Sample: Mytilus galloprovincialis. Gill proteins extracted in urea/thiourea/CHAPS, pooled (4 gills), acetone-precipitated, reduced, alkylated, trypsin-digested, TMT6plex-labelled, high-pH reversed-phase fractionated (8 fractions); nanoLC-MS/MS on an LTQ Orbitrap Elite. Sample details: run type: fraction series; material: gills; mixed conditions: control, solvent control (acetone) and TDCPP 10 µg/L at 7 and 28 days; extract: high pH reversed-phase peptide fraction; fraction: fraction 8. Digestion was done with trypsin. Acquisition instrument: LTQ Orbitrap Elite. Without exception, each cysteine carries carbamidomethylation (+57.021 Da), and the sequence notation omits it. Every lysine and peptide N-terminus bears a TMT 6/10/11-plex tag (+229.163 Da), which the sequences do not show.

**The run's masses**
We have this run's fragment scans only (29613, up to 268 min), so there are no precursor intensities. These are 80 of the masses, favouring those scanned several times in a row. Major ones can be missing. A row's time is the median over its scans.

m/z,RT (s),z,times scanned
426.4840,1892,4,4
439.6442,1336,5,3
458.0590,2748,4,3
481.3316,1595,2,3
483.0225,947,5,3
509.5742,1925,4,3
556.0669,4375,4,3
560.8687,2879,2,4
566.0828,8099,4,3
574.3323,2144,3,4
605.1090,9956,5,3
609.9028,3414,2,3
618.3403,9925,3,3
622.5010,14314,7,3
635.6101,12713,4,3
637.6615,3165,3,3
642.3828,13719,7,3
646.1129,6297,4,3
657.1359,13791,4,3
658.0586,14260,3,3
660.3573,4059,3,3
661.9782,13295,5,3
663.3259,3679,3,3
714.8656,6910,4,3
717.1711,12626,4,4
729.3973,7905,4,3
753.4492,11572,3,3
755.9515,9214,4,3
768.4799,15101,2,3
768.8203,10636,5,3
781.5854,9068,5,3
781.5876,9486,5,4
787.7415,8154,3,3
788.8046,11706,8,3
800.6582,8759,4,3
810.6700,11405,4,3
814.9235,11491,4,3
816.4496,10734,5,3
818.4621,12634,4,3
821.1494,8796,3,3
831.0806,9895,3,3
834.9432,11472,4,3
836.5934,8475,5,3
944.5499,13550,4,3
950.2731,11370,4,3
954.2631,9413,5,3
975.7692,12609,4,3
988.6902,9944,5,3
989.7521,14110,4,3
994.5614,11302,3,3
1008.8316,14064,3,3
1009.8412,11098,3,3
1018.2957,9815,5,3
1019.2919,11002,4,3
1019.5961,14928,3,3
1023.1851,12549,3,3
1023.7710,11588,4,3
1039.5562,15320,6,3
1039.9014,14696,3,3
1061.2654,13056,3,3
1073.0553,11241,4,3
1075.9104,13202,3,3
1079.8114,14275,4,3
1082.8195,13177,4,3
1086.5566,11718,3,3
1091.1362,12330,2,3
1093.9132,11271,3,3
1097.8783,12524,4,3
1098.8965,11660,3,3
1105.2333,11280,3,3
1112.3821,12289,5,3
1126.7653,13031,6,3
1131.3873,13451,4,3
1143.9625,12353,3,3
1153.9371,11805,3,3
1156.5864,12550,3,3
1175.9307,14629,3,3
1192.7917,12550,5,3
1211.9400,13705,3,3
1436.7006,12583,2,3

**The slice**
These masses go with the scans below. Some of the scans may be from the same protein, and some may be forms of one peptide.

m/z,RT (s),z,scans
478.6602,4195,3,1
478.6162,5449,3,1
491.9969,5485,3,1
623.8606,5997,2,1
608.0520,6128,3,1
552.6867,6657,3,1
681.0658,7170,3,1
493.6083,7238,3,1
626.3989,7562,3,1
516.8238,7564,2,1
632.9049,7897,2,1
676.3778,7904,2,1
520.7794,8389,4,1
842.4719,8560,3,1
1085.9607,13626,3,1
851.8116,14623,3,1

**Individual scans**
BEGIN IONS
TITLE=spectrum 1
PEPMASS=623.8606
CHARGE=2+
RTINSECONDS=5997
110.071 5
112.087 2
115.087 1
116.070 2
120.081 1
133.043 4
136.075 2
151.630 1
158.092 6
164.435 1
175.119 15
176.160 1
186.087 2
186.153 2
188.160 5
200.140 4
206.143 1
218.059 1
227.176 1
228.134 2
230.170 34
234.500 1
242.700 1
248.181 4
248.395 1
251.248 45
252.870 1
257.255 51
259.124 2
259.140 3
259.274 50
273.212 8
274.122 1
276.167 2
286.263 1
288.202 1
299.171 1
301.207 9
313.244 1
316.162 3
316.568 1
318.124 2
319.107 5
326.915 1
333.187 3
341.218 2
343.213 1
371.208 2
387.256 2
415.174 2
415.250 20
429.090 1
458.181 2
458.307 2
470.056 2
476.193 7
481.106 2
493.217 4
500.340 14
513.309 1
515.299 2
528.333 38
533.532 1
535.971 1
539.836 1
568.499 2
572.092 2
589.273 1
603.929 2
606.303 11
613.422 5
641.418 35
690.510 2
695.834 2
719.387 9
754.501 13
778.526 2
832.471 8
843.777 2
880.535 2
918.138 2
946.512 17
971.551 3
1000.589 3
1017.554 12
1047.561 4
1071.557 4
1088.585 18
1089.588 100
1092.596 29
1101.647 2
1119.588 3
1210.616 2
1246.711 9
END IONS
Best candidate: ANLIICGTR
Certainty: high
Alternative assignments: nothing close
Peak labels: 112.087 imm. R-NH3, 133.043 imm. C(cam), 158.092 y1-NH3, 175.119 y1, 230.170 whole tag, 259.140 y2-NH3, 273.212 a1, 276.167 y2, 301.207 b1, 316.162 y3-NH3, 319.107 int CGT, 333.187 y3, 341.218 int NLI, 387.256 a2, 415.250 b2, 476.193 y4-NH3, 493.217 y4, 500.340 a3, 528.333 b3, 589.273 y5-NH3, 606.303 y5, 613.422 a4, 641.418 b4, 719.387 y6, 754.501 b5, 832.471 y7, 946.512 y8, 971.551 b7, 1246.711 prec

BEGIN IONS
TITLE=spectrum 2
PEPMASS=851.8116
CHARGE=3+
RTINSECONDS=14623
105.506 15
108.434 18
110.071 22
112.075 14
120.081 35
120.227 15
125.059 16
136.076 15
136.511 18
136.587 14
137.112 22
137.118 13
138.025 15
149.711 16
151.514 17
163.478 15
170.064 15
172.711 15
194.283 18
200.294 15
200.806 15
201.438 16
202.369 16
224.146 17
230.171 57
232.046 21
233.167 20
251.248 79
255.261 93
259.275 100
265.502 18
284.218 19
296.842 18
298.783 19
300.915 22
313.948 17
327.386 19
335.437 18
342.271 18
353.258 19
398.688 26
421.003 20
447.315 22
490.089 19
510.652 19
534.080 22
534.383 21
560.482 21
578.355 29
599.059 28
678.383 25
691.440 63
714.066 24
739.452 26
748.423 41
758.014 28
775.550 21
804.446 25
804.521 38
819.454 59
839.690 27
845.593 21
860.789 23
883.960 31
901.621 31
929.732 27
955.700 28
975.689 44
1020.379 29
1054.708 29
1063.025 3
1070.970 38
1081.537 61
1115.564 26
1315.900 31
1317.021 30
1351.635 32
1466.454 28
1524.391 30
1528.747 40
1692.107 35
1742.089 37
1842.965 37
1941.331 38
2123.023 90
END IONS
Best candidate: FATQAACTILTVDQIIMAK
Certainty: fairly high
Alternative assignments: nothing close
Peak labels: 120.081 imm. F, 230.171 whole tag, 447.315 y2, 578.355 y3, 691.440 y4, 748.423 b5, 804.521 y5, 819.454 b6

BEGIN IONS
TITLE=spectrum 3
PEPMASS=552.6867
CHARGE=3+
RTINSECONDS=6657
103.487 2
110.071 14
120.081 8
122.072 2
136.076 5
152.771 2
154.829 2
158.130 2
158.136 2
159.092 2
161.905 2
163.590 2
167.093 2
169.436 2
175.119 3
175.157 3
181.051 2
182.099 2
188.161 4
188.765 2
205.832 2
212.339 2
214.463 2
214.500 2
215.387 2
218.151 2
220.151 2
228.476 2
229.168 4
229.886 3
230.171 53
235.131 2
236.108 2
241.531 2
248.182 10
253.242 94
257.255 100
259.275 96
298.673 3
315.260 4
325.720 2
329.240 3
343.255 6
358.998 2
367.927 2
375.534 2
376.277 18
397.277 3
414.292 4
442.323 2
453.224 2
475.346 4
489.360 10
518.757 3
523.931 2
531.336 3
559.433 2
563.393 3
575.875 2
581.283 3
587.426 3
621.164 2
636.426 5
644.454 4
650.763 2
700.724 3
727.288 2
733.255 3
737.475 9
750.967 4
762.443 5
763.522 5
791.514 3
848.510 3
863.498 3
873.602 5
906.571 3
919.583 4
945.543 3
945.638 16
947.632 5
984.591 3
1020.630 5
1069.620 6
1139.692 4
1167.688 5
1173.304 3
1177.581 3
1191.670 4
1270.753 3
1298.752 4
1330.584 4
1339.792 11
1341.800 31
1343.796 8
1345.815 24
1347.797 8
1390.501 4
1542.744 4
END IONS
Best candidate: KGFQTFIK
Certainty: fairly high
Alternative assignments: nothing close
Peak labels: 120.081 imm. F, 230.171 whole tag, 376.277 y1, 489.360 y2, 559.433 a1, 587.426 b1, 636.426 y3, 644.454 b2, 737.475 y4, 763.522 a3, 791.514 b3, 848.510 y5-NH3, 919.583 b4, 1020.630 b5, 1069.620 y7, 1139.692 a6, 1167.688 b6

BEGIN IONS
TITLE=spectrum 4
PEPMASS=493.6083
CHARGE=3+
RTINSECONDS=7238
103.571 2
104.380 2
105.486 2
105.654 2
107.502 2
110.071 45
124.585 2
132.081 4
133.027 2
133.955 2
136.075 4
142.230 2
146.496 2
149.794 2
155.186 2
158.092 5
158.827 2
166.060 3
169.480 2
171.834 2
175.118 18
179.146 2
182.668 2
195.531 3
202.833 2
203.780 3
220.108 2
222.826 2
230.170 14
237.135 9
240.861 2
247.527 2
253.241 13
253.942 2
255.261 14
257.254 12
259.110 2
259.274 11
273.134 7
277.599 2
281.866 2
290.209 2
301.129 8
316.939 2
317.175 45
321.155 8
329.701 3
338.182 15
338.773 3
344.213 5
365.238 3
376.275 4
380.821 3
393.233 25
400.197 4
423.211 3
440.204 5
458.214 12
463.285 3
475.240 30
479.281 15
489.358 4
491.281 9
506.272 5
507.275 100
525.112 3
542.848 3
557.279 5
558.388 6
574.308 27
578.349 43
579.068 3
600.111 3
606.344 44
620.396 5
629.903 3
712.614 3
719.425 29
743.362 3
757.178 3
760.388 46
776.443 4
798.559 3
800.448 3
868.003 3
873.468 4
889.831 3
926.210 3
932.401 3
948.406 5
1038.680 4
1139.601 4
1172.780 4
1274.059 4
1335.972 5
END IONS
Best candidate: YNVLWVHYR
Certainty: high
Alternative assignments: nothing close
Peak labels: 110.071 imm. H, 136.075 imm. Y, 158.092 y1-NH3, 175.118 y1, 230.170 whole tag, 237.135 int VH, 273.134 int HY-CO, 301.129 int HY, 321.155 y2-NH3, 338.182 y2, 365.238 a1, 393.233 b1, 400.197 int VHY, 423.211 int WVH, 458.214 y3-NH3, 475.240 y3, 479.281 a2, 507.275 b2, 557.279 y4-NH3, 574.308 y4, 578.349 a3, 606.344 b3, 719.425 b4, 743.362 y5-NH3, 760.388 y5, 873.468 y6

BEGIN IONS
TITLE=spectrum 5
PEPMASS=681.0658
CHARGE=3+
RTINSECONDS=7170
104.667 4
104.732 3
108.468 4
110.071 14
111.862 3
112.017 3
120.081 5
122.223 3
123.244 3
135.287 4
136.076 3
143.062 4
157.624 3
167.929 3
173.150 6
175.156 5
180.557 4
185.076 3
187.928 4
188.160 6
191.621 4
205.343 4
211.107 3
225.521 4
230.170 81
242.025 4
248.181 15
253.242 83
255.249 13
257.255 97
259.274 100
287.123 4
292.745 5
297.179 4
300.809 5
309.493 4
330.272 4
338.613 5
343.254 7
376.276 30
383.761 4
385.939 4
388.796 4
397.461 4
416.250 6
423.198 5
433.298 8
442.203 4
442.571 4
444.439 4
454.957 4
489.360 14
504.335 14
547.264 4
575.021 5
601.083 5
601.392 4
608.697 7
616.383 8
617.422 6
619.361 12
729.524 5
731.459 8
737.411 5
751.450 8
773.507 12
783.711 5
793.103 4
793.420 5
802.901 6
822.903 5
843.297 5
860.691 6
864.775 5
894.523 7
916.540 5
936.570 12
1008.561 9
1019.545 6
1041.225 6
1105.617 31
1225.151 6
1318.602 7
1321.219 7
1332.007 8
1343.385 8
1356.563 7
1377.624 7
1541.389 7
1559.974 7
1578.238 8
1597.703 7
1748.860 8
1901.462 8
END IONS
Best candidate: WKYPNYNQLK
Certainty: fairly high
Alternative assignments: nothing close
Peak labels: 136.076 imm. Y, 230.170 whole tag, 376.276 y1, 416.250 b1, 489.360 y2, 617.422 y3, 731.459 y4, 773.507 b2, 894.523 y5, 936.570 b3, 1008.561 y6, 1105.617 y7

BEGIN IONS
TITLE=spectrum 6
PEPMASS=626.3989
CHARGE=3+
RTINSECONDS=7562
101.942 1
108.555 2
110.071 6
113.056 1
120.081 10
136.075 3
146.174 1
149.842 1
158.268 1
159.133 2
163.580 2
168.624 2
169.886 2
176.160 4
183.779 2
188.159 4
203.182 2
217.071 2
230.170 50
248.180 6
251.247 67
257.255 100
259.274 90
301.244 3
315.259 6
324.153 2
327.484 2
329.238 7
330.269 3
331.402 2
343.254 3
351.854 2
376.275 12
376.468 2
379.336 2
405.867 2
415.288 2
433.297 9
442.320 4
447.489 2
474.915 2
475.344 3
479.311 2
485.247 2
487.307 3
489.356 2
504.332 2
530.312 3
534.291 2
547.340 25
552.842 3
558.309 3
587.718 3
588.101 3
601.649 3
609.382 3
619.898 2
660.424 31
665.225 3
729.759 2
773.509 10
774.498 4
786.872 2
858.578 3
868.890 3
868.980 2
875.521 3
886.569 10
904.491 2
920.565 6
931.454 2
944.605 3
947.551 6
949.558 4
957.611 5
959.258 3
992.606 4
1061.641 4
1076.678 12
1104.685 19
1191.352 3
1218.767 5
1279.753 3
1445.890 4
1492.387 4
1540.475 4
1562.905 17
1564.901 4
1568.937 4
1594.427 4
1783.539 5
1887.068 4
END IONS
Best candidate: IKGEAFILNGK
Certainty: high
Alternative assignments: nothing close
Peak labels: 120.081 imm. F, 230.170 whole tag, 315.259 a1, 343.254 b1, 376.275 y1, 415.288 y2-H2O, 433.297 y2, 479.311 b5^2, 530.312 y3-NH3, 547.340 y3, 552.842 b6^2, 609.382 b7^2, 660.424 y4, 773.509 y5, 858.578 a4, 886.569 b4, 957.611 b5, 1104.685 b6

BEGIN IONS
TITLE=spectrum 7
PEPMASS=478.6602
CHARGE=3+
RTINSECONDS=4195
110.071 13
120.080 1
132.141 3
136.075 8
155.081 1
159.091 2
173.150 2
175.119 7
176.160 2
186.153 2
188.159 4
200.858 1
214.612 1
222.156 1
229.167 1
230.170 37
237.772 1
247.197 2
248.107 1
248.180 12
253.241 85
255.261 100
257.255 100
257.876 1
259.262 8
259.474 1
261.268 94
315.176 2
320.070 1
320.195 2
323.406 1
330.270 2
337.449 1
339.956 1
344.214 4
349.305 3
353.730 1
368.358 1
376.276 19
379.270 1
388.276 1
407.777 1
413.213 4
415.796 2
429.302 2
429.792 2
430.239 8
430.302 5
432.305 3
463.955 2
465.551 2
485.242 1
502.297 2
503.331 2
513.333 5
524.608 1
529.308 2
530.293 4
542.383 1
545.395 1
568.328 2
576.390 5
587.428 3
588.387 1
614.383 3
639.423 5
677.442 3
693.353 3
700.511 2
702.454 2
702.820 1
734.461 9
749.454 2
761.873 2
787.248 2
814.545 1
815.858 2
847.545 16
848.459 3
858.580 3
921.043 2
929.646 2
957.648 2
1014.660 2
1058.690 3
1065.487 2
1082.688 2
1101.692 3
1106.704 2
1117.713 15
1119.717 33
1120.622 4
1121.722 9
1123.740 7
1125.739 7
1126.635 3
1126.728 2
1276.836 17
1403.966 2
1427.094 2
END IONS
Best candidate: KLGTVTK
Certainty: fairly high
Alternative assignments: nothing close
Peak labels: 230.170 whole tag, 376.276 y1, 379.270 b3^2, 429.792 b4^2, 576.390 y3, 587.428 b1, 677.442 y4, 700.511 b2, 734.461 y5, 847.545 y6, 858.580 b4, 957.648 b5, 1058.690 b6

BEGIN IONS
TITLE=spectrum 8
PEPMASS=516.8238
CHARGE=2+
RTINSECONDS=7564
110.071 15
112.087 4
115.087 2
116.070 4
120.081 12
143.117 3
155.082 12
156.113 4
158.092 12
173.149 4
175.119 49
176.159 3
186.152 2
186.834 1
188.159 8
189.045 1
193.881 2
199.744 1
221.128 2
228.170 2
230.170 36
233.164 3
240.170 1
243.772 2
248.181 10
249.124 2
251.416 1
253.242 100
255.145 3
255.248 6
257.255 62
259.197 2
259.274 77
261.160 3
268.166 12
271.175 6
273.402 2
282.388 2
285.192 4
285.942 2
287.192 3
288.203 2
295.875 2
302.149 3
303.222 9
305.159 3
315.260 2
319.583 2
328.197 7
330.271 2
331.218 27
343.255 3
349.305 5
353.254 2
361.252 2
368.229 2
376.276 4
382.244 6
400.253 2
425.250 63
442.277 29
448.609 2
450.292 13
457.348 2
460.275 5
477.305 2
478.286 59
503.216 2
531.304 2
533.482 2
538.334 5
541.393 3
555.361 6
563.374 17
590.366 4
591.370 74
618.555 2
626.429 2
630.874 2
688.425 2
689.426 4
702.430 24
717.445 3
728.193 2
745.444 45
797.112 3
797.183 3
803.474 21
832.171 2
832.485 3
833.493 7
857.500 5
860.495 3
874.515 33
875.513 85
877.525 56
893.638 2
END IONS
Best candidate: TFLPGLR
Certainty: high
Alternative assignments: nothing close
Peak labels: 112.087 imm. R-NH3, 120.081 imm. F, 158.092 y1-NH3, 175.119 y1, 230.170 whole tag, 268.166 int LPG, 271.175 y2-NH3, 288.203 y2, 303.222 a1, 328.197 y3-NH3, 331.218 b1, 425.250 y4-NH3, 442.277 y4, 450.292 a2, 460.275 b2-H2O, 478.286 b2, 538.334 y5-NH3, 555.361 y5, 563.374 a3, 591.370 b3, 688.425 b4, 702.430 y6, 717.445 a5, 745.444 b5

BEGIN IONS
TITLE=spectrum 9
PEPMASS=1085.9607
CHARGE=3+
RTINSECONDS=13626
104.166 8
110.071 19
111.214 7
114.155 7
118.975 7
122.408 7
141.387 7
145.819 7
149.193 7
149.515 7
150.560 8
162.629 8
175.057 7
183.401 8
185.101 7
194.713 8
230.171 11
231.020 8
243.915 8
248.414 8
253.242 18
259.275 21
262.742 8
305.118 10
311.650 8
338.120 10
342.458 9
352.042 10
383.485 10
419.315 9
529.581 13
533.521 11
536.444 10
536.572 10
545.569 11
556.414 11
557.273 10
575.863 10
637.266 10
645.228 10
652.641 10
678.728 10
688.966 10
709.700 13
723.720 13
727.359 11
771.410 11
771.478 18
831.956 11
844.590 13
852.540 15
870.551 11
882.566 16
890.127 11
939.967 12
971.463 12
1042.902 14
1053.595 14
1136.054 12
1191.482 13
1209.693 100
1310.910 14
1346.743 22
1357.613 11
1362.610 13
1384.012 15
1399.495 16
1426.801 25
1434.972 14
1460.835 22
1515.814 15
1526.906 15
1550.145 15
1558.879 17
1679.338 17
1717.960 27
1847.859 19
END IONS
Best candidate: VILESVSNQNLIGTVLHPNGNIAELLLR
Certainty: low
Alternative assignments: nothing close
Peak labels: 110.071 imm. H, 230.171 whole tag, 771.478 b5, 852.540 b6-H2O, 870.551 b6, 1053.595 b8-H2O, 1209.693 y11, 1346.743 y12, 1426.801 b11, 1558.879 y14

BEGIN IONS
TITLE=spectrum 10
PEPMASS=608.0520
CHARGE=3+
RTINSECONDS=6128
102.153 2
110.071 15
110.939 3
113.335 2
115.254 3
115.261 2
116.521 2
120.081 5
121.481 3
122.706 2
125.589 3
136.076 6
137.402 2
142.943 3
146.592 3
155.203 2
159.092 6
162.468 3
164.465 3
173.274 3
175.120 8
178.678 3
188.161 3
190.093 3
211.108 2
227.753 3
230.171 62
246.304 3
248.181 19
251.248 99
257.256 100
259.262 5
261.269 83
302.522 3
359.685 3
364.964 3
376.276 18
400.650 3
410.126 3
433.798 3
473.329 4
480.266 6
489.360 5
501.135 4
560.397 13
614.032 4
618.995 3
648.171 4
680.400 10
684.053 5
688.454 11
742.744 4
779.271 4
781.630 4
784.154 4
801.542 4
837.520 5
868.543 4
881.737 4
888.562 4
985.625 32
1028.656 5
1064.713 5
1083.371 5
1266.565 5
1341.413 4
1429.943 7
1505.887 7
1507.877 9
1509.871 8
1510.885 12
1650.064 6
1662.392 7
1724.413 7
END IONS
Best candidate: SYKPSIQAIK
Certainty: fairly high
Alternative assignments: nothing close
Peak labels: 136.076 imm. Y, 230.171 whole tag, 376.276 y1, 480.266 b2, 489.360 y2, 560.397 y3, 688.454 y4, 801.542 y5, 837.520 b3, 985.625 y7

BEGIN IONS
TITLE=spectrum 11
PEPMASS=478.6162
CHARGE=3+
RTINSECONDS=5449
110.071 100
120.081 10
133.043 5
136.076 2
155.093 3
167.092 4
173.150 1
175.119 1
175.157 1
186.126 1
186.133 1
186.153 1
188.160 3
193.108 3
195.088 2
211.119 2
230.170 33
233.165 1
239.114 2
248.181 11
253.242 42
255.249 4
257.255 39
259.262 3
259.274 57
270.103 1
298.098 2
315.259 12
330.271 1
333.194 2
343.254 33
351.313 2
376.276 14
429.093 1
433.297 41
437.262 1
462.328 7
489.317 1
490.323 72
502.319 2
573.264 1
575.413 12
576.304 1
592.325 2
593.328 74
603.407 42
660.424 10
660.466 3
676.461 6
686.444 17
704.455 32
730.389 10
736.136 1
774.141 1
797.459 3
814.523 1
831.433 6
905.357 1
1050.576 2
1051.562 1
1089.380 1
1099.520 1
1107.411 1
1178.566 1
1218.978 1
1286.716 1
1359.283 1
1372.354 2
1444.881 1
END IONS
Best candidate: LFITHCGK
Certainty: high
Alternative assignments: nothing close
Peak labels: 110.071 imm. H, 120.081 imm. F, 133.043 imm. C(cam), 211.119 int TH-CO, 230.170 whole tag, 239.114 int TH, 270.103 int HC-CO, 298.098 int HC, 315.259 a1, 343.254 b1, 376.276 y1, 433.297 y2, 462.328 a2, 490.323 b2, 575.413 a3, 576.304 y3-NH3, 593.328 y3, 603.407 b3, 676.461 a4, 686.444 b4-H2O, 704.455 b4, 730.389 y4, 831.433 y5

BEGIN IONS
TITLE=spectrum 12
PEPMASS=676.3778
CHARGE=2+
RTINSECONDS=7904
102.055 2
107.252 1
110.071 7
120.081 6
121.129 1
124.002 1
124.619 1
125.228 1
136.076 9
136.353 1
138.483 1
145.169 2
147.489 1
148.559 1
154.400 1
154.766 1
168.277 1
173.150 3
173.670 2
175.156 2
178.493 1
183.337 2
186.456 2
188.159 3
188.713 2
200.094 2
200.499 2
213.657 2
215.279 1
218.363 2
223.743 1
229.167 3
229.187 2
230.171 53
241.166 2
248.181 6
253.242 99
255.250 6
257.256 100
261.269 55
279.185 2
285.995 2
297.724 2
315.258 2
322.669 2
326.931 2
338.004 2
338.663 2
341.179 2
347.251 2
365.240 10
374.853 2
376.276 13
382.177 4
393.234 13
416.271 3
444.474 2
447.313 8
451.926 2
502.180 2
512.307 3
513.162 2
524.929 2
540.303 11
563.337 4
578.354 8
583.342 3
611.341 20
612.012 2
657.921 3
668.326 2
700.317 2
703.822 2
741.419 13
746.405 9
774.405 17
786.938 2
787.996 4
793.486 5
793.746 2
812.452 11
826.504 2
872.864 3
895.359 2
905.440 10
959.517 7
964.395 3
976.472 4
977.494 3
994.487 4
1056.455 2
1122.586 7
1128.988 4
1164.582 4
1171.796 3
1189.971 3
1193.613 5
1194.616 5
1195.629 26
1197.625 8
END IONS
Best candidate: YFAYMAK
Certainty: high
Alternative assignments: nothing close
Peak labels: 120.081 imm. F, 136.076 imm. Y, 230.171 whole tag, 365.240 a1, 376.276 y1, 382.177 int FAY, 393.234 b1, 447.313 y2, 512.307 a2, 540.303 b2, 578.354 y3, 583.342 a3, 611.341 b3, 741.419 y4, 746.405 a4, 774.405 b4, 812.452 y5, 905.440 b5, 959.517 y6, 976.472 b6

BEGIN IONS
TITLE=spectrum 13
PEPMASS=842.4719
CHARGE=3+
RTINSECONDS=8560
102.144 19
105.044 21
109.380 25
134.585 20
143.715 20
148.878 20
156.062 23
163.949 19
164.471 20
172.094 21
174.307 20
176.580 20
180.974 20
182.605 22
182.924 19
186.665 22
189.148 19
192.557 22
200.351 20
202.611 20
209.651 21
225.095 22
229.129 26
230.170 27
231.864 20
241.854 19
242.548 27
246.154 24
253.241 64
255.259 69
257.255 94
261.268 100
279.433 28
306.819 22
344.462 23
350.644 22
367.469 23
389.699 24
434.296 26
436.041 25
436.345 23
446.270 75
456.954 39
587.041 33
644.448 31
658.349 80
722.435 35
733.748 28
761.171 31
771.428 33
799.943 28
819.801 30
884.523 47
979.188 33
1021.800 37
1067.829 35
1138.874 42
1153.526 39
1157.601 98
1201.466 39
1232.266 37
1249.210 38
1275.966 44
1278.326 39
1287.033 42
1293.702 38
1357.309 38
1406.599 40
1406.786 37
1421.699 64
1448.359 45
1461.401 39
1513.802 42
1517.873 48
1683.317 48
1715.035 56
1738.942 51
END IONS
Best candidate: GKPLSYYTGSELLPDTVAR
Certainty: fairly high
Alternative assignments: nothing close
Peak labels: 229.129 y2-NH3, 230.170 whole tag, 246.154 y2, 446.270 y4, 644.448 b2, 658.349 y6, 771.428 y7, 884.523 y8, 1157.601 y11, 1421.699 y13

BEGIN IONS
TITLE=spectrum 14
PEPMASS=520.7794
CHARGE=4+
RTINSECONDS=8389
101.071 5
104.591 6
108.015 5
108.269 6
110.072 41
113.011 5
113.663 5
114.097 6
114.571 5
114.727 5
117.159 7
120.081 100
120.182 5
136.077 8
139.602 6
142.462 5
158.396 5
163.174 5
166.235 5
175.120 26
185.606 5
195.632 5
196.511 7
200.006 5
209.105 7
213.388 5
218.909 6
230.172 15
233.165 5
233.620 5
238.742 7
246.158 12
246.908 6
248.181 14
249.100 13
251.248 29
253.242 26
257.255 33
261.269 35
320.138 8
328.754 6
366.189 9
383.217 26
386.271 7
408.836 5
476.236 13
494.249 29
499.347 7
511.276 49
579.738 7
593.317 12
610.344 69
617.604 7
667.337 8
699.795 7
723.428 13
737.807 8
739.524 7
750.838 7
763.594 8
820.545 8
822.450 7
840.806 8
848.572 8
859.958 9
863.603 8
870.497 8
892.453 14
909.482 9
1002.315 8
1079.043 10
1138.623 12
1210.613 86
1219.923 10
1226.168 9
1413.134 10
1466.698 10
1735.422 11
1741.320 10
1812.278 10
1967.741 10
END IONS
Best candidate: RTFMGSVSDFIVQHAR
Certainty: high
Alternative assignments: nothing close
Peak labels: 101.071 imm. Q, 110.072 imm. H, 120.081 imm. F, 175.120 y1, 209.105 int HA, 230.172 whole tag, 246.158 y2, 366.189 y3-NH3, 383.217 y3, 386.271 b1, 494.249 y4-NH3, 511.276 y4, 593.317 y5-NH3, 610.344 y5, 723.428 y6, 822.450 b5, 870.497 y7, 892.453 b6-NH3, 909.482 b6, 1210.613 b9

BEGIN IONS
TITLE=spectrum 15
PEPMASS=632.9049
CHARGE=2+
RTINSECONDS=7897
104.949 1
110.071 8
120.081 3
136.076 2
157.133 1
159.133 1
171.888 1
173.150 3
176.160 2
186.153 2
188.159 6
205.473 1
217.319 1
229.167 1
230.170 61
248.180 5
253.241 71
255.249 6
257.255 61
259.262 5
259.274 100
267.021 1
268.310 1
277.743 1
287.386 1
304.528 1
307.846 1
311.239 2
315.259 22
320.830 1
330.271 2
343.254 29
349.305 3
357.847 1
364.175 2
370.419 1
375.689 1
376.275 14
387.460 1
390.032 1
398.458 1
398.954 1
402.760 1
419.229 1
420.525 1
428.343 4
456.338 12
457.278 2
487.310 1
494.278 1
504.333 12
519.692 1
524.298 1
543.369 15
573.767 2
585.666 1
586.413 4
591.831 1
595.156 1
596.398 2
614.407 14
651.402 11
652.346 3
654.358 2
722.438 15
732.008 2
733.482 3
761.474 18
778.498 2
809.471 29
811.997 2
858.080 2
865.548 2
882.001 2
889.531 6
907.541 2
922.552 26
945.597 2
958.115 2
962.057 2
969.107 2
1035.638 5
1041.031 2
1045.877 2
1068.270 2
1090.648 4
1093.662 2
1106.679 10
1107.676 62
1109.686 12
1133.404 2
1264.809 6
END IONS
Best candidate: LISAFQK
Certainty: fairly high
Alternative assignments: nothing close
Peak labels: 120.081 imm. F, 230.170 whole tag, 315.259 a1, 343.254 b1, 376.275 y1, 419.229 int ISAF, 428.343 a2, 456.338 b2, 487.310 y2-NH3, 504.333 y2, 543.369 b3, 586.413 a4, 596.398 b4-H2O, 614.407 b4, 651.402 y3, 722.438 y4, 733.482 a5, 761.474 b5, 809.471 y5, 889.531 b6, 922.552 y6, 1264.809 prec

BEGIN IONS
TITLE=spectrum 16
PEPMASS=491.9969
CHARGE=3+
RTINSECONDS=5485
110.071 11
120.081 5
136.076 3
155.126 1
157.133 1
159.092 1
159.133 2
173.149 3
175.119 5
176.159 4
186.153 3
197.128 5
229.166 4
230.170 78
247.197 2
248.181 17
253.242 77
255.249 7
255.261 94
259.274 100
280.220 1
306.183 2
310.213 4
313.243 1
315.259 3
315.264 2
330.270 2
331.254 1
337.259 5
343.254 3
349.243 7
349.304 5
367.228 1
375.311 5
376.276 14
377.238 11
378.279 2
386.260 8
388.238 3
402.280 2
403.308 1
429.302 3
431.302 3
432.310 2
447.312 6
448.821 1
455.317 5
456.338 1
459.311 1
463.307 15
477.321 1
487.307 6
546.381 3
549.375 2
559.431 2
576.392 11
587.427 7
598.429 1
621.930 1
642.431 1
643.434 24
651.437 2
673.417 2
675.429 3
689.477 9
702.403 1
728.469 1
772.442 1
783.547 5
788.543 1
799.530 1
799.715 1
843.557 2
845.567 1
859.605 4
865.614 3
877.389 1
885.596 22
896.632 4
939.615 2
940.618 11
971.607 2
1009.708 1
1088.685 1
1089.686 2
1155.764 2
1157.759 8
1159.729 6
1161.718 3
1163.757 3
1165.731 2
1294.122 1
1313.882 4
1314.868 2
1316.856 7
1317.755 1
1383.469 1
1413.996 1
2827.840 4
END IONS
Best candidate: FPKPVAK
Certainty: fairly high
Alternative assignments: nothing close
Peak labels: 120.081 imm. F, 230.170 whole tag, 349.243 a1, 376.276 y1, 377.238 b1, 429.302 y2-H2O, 447.312 y2, 546.381 y3, 549.375 y6^2, 643.434 y4

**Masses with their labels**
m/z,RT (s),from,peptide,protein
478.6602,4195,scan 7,KLGTVTK,CUB domain-containing protein (A0A8B6EFL6)
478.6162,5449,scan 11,LFITHCGK,UDP-glucuronosyltransferase (A0A8B6BL29)
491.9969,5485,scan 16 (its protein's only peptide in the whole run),FPKPVAK,SH2 domain-containing protein (A0A8B6F025) (rests on one peptide)
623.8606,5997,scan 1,ANLIICGTR,UspA domain-containing protein (A0A8B6GA85)
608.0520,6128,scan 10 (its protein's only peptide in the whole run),SYKPSIQAIK,B box-type domain-containing protein (A0A8B6EUX6) (rests on one peptide)
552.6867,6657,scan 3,KGFQTFIK,TCTP
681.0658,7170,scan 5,WKYPNYNQLK,CUB domain-containing protein (A0A8B6EFL6)
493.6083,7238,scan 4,YNVLWVHYR,CUB domain-containing protein (A0A8B6EFL6)
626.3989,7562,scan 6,IKGEAFILNGK,UspA domain-containing protein (A0A8B6GA85)
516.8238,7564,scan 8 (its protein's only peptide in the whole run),TFLPGLR,Phospholipase A2 (A0A8B6FZU3) (rests on one peptide)
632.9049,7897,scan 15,LISAFQK,UDP-glucuronosyltransferase (A0A8B6BL29)
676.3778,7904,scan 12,YFAYMAK,Prostaglandin-H2 D-isomerase / glutathione transferase (A0A8B6DUI6)
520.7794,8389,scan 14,RTFMGSVSDFIVQHAR,UspA domain-containing protein (A0A8B6GA85)
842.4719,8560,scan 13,GKPLSYYTGSELLPDTVAR,CUB domain-containing protein (A0A8B6EFL6)
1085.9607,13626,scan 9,VILESVSNQNLIGTVLHPNGNIAELLLR (uncertain),"Staphylococcal nuclease domain-containing protein 1 (A0A8B6CGD1), if the peptide is right"
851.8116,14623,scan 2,FATQAACTILTVDQIIMAK,T-complex protein 1 subunit theta (A0A8B6CDY5)

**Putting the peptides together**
- Scans 1, 6 and 14: 3 peptides of UspA domain-containing protein (MGAL_10B067044, A0A8B6GA85). These scans cover residues 97-107, 122-130 and 137-152 of its 160 residues.
- Scans 4, 5, 7 and 13: 4 peptides of CUB domain-containing protein (MGAL_10B092198, A0A8B6EFL6). These scans cover residues 368-374, 484-502, 626-634 and 731-740 of its 748 residues.
- Scans 11 and 15: 2 peptides of UDP-glucuronosyltransferase (MGAL_10B065556, A0A8B6BL29). These scans cover residues 310-316 and 355-362 of its 514 residues.